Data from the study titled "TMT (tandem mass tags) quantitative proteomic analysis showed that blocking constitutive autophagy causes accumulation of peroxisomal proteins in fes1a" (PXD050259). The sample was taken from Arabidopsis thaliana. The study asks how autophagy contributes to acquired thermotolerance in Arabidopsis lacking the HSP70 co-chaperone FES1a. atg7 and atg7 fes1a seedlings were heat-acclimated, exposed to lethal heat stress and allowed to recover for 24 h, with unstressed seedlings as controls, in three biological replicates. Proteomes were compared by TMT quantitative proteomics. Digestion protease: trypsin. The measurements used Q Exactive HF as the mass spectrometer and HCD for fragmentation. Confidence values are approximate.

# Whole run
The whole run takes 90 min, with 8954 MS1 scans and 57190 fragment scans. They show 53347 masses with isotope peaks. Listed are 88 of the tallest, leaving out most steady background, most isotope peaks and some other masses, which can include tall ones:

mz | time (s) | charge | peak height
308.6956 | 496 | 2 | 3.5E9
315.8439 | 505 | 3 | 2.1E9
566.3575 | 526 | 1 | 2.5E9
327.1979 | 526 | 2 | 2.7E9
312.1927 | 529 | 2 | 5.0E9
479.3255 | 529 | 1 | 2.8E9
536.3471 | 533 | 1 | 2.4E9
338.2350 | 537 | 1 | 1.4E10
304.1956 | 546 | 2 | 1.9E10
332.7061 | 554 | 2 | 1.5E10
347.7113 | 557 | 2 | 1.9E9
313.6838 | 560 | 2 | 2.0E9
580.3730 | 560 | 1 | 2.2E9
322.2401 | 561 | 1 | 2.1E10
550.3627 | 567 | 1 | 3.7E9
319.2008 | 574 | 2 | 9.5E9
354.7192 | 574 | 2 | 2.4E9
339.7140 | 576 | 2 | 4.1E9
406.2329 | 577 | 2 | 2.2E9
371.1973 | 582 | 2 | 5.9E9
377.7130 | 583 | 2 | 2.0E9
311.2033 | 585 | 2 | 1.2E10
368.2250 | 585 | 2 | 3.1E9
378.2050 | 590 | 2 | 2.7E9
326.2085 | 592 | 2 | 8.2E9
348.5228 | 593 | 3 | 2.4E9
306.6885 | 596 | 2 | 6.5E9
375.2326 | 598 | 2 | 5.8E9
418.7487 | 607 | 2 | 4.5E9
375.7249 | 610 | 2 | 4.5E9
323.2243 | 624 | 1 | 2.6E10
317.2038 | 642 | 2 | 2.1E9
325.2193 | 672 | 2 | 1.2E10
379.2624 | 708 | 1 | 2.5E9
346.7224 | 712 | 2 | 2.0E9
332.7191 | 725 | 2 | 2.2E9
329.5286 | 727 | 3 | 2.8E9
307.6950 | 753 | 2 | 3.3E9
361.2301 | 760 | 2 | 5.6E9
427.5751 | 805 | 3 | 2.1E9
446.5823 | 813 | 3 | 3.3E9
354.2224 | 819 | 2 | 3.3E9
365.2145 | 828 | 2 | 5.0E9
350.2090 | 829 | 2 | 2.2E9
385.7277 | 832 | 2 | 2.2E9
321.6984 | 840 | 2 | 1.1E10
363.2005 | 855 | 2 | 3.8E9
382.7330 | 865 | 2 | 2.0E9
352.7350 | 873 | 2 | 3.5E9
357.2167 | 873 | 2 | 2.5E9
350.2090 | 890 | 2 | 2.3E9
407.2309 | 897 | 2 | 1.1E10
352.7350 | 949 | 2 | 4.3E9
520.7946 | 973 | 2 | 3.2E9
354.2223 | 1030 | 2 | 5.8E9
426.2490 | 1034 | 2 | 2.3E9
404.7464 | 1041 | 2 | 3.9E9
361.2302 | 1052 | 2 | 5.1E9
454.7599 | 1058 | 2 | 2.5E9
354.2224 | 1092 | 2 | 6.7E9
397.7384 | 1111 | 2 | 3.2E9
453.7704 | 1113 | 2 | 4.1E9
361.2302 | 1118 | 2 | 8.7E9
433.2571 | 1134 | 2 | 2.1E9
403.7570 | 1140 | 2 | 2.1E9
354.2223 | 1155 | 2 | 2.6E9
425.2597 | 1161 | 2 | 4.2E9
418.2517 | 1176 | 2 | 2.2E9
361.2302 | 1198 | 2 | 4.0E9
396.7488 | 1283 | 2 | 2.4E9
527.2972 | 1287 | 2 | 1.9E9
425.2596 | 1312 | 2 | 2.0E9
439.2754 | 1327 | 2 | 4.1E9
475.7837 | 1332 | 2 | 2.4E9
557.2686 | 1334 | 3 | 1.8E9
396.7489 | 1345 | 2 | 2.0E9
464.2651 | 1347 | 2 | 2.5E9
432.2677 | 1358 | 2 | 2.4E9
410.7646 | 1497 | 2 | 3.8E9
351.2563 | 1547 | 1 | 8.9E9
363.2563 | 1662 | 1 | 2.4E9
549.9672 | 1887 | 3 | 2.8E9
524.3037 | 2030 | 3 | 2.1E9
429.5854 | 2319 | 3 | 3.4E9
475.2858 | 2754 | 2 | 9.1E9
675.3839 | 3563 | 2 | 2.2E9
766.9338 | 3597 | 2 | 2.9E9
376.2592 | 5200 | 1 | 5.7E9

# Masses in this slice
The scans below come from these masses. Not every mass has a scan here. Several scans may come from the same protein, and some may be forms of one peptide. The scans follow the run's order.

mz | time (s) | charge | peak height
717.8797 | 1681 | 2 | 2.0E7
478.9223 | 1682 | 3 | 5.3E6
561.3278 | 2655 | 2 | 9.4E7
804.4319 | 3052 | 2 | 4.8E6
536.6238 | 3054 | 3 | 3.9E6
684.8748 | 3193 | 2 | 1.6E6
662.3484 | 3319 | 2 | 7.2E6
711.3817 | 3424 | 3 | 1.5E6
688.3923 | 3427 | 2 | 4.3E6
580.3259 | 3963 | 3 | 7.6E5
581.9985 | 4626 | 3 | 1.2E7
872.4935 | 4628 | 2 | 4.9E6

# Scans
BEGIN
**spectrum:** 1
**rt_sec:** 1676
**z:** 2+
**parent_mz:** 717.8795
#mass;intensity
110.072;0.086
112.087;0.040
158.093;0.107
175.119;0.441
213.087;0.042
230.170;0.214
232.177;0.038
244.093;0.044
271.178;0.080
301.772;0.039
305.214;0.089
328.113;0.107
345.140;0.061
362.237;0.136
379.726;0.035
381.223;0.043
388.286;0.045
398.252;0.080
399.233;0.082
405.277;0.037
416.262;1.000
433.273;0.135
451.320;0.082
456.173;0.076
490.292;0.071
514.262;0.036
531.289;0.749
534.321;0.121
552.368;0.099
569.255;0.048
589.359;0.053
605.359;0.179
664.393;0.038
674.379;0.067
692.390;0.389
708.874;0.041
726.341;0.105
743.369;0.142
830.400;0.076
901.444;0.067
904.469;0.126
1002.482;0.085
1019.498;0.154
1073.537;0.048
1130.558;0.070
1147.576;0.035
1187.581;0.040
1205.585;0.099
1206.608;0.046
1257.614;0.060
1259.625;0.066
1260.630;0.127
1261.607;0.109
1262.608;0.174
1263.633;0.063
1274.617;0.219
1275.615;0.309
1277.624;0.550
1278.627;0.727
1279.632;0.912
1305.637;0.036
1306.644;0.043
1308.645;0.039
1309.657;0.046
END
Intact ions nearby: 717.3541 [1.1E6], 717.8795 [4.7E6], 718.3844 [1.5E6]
Peak annotations: y1+ +R (175.119); y3+ +QL (416.262); y4+ +D (531.289); y6+ +PD (743.369); y7+ +S (830.400); y8+ +A (901.444); y9+ +T (1002.482); b1+ +(tmtpro)-G (362.237); b2+ +A (433.273); b3+ +T (534.321); b4+ +A (605.359); b5+ +S (692.390); b7+ +PD (904.469); b8+ +D (1019.498); b10+ +QL (1260.630); y1-NH3+ (158.093); y2-NH3+ (271.178); y3-H2O+ (398.252); y3-NH3+ (399.233); y4-NH3+ (514.262); y6-NH3+ (726.341); b5-H2O+ (674.379); a2+ (405.277); a5+ (664.393); p-H2O++ (708.874); int PD (213.087); int DQ (244.093); int PDD (328.113); int PDDQ (456.173); int PDDQL (569.255); imm R-NH3 (112.087); cleaved tag (305.214)
Interpretation: (tmtpro)-GATASPDDQLR
Confidence: 99%

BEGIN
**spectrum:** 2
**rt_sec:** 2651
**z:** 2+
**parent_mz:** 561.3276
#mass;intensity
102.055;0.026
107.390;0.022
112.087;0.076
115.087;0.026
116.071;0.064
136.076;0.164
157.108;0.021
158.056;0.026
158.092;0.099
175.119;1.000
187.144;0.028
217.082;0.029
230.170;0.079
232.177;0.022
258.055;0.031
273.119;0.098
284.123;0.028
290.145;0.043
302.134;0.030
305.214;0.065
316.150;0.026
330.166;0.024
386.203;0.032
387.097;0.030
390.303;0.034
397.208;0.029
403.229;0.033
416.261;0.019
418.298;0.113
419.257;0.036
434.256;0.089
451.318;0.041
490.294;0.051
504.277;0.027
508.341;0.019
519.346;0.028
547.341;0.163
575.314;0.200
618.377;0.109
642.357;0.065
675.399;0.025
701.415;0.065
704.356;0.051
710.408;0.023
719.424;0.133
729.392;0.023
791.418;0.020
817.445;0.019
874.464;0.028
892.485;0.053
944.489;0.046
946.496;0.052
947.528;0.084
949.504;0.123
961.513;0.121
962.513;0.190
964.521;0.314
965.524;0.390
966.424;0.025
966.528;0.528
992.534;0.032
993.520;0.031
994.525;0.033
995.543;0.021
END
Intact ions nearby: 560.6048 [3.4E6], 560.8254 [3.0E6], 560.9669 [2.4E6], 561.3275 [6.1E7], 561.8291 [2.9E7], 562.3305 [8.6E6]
Peak annotations: y1+ +R (175.119); y2+ +D (290.145); y3+ +I (403.229); y4+ +T (504.277); y5+ +A (575.314); y6+ +E (704.356); b1+ +(tmtpro)-L (418.298); b2+ +E (547.341); b3+ +A (618.377); b4+ +T (719.424); b6+ +ID (947.528); y1-H2O+ (157.108); y1-NH3+ (158.092); y2-NH3+ (273.119); y3-NH3+ (386.203); b4-H2O+ (701.415); a1+ (390.303); a2+ (519.346); int EAT-H2O (284.123); int EAT (302.134); int TID (330.166); imm E (102.055); imm R-NH3 (112.087); cleaved tag (305.214)
Interpretation: (tmtpro)-LEATIDR
Confidence: 95%
Other candidates: (tmtpro)-LEATLDR (5%)
The sequence fits with Ile and with Leu.

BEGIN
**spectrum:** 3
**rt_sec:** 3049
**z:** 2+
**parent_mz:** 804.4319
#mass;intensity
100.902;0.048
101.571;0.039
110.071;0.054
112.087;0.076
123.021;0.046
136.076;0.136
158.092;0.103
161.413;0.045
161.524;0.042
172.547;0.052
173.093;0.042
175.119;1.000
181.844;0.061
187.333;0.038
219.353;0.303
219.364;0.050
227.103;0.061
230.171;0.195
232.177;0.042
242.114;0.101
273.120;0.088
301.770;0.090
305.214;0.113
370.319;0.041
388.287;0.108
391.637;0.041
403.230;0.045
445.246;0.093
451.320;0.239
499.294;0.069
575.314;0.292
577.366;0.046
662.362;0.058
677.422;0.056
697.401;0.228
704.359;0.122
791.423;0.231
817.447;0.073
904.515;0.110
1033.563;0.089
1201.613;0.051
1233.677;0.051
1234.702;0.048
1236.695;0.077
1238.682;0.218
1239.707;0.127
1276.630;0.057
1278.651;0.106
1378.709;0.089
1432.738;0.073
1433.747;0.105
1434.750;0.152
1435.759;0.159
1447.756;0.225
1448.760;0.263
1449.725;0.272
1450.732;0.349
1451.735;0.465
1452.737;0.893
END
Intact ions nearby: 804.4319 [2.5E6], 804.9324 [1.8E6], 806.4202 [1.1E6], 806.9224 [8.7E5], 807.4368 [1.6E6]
Against scan 2, the neutral mass is about 486.21 Da heavier. The peaks in common include that scan's y1+, y3+, y5+ and y6+. Moved by the same mass: that scan's b1+ to 904.515 (b6+ here), b2+ to 1033.563 (b7+ here), b6+ to 1433.747 (b11+ here).
Peak annotations: y1+ +R (175.119); y3+ +ID (403.230); y5+ +AT (575.314); y6+ +E (704.359); y7+ +L (817.447); y10++ +SGK(tmtpro) (697.401); b5+ (791.423); b6+ +L (904.515); b7+ +E (1033.563); b11+ (1433.747); y1-NH3+ (158.092); y2-NH3+ (273.120); int SGK(tmtpro) (577.366); imm R-NH3 (112.087); cleaved tag (305.214); b11+ M+1 (1434.750); b11+ M+2 (1435.759)
Interpretation: (ac)-GDSGK(tmtpro)LEATIDR
Confidence: 99%

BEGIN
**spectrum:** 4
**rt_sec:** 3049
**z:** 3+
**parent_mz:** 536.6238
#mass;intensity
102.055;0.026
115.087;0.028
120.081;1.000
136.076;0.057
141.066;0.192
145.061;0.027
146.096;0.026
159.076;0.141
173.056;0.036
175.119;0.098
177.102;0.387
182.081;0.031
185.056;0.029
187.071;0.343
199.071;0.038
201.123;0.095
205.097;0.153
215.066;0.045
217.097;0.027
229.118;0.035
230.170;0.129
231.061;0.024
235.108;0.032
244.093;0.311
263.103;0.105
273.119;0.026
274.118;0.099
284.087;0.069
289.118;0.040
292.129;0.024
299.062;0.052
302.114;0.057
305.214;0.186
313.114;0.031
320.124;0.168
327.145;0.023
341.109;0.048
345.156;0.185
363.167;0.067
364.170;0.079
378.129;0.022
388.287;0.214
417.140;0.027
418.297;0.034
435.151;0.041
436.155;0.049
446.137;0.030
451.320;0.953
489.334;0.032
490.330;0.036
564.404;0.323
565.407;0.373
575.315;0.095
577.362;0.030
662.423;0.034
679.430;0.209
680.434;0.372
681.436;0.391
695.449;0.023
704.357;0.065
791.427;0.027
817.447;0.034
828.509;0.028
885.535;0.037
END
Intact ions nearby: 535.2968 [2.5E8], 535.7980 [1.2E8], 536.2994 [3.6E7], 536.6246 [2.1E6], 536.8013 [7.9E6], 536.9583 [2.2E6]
The same neutral mass as scan 3, in a different charge state and at about the same time. The peaks in common include scan 3's b5+, y1+, y5+, y6+ and y7+.
Peak annotations: y1+ +R (175.119); y5+ (575.315); y6+ +E (704.357); y7+ +L (817.447); b2+ +(ac)-GD (215.066); b5+ +SGK(tmtpro) (791.427); y2-NH3+ (273.119); b3-H2O+ (284.087); b4-H2O+ (341.109); a2+ (187.071); imm E (102.055); cleaved tag (305.214)
Interpretation: (ac)-GDSGK(tmtpro)LEATIDR
Confidence: 90%

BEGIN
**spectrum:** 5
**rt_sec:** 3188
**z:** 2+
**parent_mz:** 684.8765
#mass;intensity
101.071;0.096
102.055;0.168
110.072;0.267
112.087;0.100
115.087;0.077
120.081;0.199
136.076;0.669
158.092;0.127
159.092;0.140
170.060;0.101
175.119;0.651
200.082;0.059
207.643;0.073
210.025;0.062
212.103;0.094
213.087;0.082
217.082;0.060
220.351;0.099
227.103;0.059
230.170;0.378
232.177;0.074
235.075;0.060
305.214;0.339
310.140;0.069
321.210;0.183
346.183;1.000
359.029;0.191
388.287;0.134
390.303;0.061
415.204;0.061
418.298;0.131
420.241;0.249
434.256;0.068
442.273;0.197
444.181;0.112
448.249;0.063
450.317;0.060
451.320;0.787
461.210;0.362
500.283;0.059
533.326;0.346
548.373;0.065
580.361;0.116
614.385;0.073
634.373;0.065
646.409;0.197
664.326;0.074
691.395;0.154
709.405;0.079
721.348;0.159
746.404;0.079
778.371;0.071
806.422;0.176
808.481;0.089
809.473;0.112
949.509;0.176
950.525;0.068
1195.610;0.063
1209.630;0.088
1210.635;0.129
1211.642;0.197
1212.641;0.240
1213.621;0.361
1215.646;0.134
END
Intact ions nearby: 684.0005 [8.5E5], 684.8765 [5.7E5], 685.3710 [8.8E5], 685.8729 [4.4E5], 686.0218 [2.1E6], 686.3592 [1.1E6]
Peak annotations: y1+ +R (175.119); y3+ +GN (346.183); y4+ +N(deam) (461.210); y8+ (949.509); b1+ +(tmtpro)-D (420.241); b2+ +I (533.326); b3+ +I (646.409); b4+ +Y (809.473); y1-NH3+ (158.092); y4-NH3+ (444.181); imm R-NH3 (112.087); imm Y (136.076); cleaved tag (305.214)
Interpretation: (tmtpro)-DIIYVN(deam)GNR
Confidence: 95%

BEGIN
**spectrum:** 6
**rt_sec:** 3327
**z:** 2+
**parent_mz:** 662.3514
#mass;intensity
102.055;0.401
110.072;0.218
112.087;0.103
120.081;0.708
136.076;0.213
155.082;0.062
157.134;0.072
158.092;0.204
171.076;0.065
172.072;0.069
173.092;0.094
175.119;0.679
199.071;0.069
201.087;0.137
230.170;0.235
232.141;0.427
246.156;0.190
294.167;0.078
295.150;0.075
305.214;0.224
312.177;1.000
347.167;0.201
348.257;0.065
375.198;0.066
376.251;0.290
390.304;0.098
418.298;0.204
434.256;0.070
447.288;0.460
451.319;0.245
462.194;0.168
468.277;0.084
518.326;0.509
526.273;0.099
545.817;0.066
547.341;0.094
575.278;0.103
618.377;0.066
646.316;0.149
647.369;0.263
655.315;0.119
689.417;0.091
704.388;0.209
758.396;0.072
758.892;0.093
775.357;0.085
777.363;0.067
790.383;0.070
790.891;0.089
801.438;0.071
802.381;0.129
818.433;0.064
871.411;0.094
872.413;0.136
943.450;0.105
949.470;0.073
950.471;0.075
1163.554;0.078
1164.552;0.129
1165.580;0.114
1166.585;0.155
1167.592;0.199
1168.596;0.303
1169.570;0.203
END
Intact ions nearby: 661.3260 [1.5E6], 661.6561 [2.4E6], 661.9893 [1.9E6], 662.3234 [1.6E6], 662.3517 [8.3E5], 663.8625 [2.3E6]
Peak annotations: y1+ +R (175.119); y2+ +A (246.156); y3+ +E (375.198); y7+ (777.363); b1+ +(tmtpro)-I (418.298); b2+ +E (547.341); b3+ +A (618.377); b4+ +A (689.417); y1-NH3+ (158.092); a1+ (390.304); imm E (102.055); imm R-NH3 (112.087); cleaved tag (305.214)
Interpretation: (tmtpro)-IEAAMEEAR
Confidence: 99%
Probable co-eluting peptide: (tmtpro)-AAAEGNTDFFEVDHR/3 at m/z 661.66, with y2+ (312.177); b2+ (447.288); b3+ (518.326); y4+ (526.273); b4+ (647.369); y5+ (655.315); b5+ (704.388); y6+ (802.381); b6+ (818.433)

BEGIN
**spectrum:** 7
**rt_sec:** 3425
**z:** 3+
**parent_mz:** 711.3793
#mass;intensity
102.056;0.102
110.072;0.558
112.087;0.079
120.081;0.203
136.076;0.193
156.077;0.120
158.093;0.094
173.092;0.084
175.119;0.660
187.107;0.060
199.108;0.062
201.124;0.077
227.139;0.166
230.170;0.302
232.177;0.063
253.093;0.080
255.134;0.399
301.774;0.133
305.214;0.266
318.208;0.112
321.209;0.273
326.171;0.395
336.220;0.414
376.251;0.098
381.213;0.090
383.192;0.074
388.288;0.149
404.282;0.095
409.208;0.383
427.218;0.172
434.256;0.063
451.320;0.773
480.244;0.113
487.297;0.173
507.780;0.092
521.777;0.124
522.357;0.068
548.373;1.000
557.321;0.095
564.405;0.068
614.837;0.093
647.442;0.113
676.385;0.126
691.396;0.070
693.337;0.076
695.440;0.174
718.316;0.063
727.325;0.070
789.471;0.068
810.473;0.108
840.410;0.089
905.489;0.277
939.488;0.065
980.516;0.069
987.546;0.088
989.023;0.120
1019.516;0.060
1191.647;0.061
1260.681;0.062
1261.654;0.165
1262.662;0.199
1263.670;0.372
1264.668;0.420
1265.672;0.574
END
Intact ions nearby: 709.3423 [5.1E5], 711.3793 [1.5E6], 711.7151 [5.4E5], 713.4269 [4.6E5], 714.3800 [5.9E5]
Peak annotations: y1+ +R (175.119); y4+ +QLA (487.297); y9++ (557.321); y10++ +D (614.837); y1-NH3+ (158.093); imm R-NH3 (112.087); cleaved tag (305.214)
Interpretation: (tmtpro)-GATASPDDQ(deam)LRIDQLAR
Confidence: 55%

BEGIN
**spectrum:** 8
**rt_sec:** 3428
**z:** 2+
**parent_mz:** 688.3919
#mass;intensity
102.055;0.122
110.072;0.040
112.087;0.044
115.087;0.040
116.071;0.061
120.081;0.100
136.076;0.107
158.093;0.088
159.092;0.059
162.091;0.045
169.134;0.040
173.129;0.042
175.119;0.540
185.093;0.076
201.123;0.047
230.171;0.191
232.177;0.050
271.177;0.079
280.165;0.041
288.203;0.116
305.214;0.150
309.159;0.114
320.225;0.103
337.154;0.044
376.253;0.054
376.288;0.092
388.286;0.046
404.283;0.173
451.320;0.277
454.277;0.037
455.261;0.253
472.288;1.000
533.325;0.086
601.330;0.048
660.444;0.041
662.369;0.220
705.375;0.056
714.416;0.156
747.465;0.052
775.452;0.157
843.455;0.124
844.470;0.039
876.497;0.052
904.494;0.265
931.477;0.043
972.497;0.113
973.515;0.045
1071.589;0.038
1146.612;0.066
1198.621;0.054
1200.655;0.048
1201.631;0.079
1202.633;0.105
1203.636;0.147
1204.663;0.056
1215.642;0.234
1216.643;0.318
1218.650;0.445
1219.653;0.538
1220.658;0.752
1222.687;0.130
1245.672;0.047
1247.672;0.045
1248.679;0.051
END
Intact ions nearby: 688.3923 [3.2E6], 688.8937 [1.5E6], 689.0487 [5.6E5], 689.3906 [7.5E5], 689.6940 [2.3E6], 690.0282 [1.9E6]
Peak annotations: y1+ +R (175.119); y2+ +I (288.203); y4+ +PS (472.288); y5+ +E (601.330); y6+ +L (714.416); y7+ +E (843.455); y8+ +E (972.497); b1+ +(tmtpro)-V (404.283); b2+ +E (533.325); b3+ +E (662.369); b4+ +L (775.452); b5+ +E (904.494); y1-NH3+ (158.093); y2-NH3+ (271.177); y4-H2O+ (454.277); y4-NH3+ (455.261); a1+ (376.288); a5+ (876.497); imm E (102.055); imm R-NH3 (112.087); cleaved tag (305.214)
Interpretation: (tmtpro)-VEELEPSIR
Confidence: 99%

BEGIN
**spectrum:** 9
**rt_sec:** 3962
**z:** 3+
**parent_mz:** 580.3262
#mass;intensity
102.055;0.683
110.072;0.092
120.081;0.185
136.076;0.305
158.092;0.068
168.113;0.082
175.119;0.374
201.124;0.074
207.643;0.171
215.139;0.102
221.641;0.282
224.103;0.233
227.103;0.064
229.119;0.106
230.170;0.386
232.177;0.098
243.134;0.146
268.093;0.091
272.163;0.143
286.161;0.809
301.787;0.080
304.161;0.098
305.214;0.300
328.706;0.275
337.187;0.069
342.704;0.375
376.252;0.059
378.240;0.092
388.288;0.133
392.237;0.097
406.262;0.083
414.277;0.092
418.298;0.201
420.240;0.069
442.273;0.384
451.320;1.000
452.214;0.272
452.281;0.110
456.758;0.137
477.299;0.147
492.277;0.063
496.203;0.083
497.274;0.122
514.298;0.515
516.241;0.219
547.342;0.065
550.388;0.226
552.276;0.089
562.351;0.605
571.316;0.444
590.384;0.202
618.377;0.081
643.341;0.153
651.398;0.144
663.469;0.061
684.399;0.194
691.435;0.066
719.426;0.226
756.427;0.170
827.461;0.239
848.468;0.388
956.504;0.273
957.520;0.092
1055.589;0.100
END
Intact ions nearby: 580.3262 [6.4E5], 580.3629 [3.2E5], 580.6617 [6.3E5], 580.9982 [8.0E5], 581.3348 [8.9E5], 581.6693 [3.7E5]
Peak annotations: y1+ +R (175.119); y2+ +E (304.161); y4+ +PL (514.298); y5+ +E (643.341); y6+ +I (756.427); y7+ +A (827.461); y8+ +E (956.504); b1+ +(tmtpro)-H (442.273); b1++ (221.641); b2+ +E (571.316); b2++ (286.161); b3+ +L (684.399); b3++ (342.704); b4++ +V (392.237); b5++ +E (456.758); b6++ +A (492.277); y1-NH3+ (158.092); y4-NH3+ (497.274); a1+ (414.277); imm E (102.055); imm H (110.072); cleaved tag (305.214)
Interpretation: (tmtpro)-HELVEAIEPLER
Confidence: 99%

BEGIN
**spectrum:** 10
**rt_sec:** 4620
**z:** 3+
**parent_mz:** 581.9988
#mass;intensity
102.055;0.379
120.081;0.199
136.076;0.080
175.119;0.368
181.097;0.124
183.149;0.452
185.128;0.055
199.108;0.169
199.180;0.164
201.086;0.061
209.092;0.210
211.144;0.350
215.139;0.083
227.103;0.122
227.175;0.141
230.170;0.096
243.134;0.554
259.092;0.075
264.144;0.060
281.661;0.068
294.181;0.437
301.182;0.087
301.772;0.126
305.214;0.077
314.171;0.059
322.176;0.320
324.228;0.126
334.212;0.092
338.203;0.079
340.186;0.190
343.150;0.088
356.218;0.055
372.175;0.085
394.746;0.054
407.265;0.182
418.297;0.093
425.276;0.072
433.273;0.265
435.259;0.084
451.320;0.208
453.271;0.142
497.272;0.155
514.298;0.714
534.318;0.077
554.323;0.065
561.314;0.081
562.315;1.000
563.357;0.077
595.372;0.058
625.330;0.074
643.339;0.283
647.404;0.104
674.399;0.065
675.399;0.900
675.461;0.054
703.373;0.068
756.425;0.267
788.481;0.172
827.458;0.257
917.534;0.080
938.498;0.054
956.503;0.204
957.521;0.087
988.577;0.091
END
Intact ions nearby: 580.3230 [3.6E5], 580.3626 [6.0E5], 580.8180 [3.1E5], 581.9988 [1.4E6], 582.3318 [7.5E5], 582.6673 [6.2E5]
Peak annotations: y1+ +R (175.119); y4+ +PLE (514.298); y5+ +E (643.339); y5++ (322.176); y6+ +I (756.425); y7+ +A (827.458); y8+ +E (956.503); b1+ +(tmtpro)-Q (433.273); b2+ +E (562.315); b3+ +L (675.399); b4+ +L (788.481); b5+ +E (917.534); y4-NH3+ (497.272); y5-H2O+ (625.330); y8-H2O+ (938.498); a2+ (534.318); a3+ (647.404); int PL-CO (183.149); int AI (185.128); int EP-CO (199.108); int LL-CO (199.180); int EA (201.086); int EP-H2O (209.092); int PL (211.144); int EL-CO (215.139); int EP (227.103); int LL (227.175); int EL (243.134); int LEA (314.171); int IEP (340.186); int ELL (356.218); int IEPL (453.271); imm E (102.055); cleaved tag (305.214)
Interpretation: (tmtpro)-QELLEAIEPLER
Confidence: 99%

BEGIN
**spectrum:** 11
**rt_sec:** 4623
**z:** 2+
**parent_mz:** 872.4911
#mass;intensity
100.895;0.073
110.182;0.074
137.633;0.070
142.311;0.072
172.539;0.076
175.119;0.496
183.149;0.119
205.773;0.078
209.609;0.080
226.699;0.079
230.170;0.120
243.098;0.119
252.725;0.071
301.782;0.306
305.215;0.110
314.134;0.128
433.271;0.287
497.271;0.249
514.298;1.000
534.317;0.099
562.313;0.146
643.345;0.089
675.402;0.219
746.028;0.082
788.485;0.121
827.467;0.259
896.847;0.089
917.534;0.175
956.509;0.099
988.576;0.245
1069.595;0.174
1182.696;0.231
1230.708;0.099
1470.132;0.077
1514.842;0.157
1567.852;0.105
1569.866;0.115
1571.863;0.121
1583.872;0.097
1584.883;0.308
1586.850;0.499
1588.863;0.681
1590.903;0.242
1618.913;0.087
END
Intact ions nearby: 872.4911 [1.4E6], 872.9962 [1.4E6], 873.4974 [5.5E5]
Same neutral mass as scan 10, at another charge and at about the same time. Shared peaks include scan 10's b3+, b4+, b5+, y1+, y4+, y5+, y7+ and y8+.
Peak annotations: y1+ +R (175.119); y4+ +PLE (514.298); y5+ +E (643.345); y7+ +AI (827.467); y8+ +E (956.509); y9+ +L (1069.595); y10+ +L (1182.696); b1+ +(tmtpro)-Q (433.271); b2+ +E (562.313); b3+ +L (675.402); b4+ +L (788.485); b5+ +E (917.534); b6+ +A (988.576); b8+ +IE (1230.708); b11+ +PLE (1569.866); y4-NH3+ (497.271); a2+ (534.317); cleaved tag (305.215)
Interpretation: (tmtpro)-QELLEAIEPLER
Confidence: 99%

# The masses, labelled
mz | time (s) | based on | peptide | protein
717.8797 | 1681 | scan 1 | (tmtpro)-GATASPDDQLR | PAP4
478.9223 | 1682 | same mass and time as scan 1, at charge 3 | (tmtpro)-GATASPDDQLR | PAP4
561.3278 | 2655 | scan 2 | (tmtpro)-LEATIDR | RPN5A
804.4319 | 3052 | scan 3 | (ac)-GDSGK(tmtpro)LEATIDR | RPN5A
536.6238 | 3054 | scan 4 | (ac)-GDSGK(tmtpro)LEATIDR | RPN5A
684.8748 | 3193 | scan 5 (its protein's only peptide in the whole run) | (tmtpro)-DIIYVN(deam)GNR | SVR1 (rests on one peptide)
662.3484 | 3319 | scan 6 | (tmtpro)-IEAAMEEAR | Signal recognition particle subunit SRP68 (A0A654GEA1)
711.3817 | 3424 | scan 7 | (tmtpro)-GATASPDDQ(deam)LRIDQLAR (uncertain) | PAP4, if the peptide is right
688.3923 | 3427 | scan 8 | (tmtpro)-VEELEPSIR | Signal recognition particle subunit SRP68 (A0A654GEA1)
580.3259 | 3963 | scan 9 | (tmtpro)-HELVEAIEPLER | a variant or close relative of PAP4
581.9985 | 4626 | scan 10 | (tmtpro)-QELLEAIEPLER | PAP4
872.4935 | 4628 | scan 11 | (tmtpro)-QELLEAIEPLER | PAP4

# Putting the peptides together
- Scans 1, 9, 10 and 11: 3 peptides of Probable plastid-lipid-associated protein 4, chloroplastic (PAP4, Q9LU85) or of its close relatives. Scan 7 may belong here too.
- Scans 2, 3 and 4: 2 peptides of 26S proteasome non-ATPase regulatory subunit 12 homolog A (RPN5A, Q9FIB6). These scans cover residues 2-13 of its 442 residues.
- Scans 6 and 8: 2 peptides of Signal recognition particle subunit SRP68 (At5g61970, A0A654GEA1). These scans cover residues 207-215 and 249-257 of its 605 residues.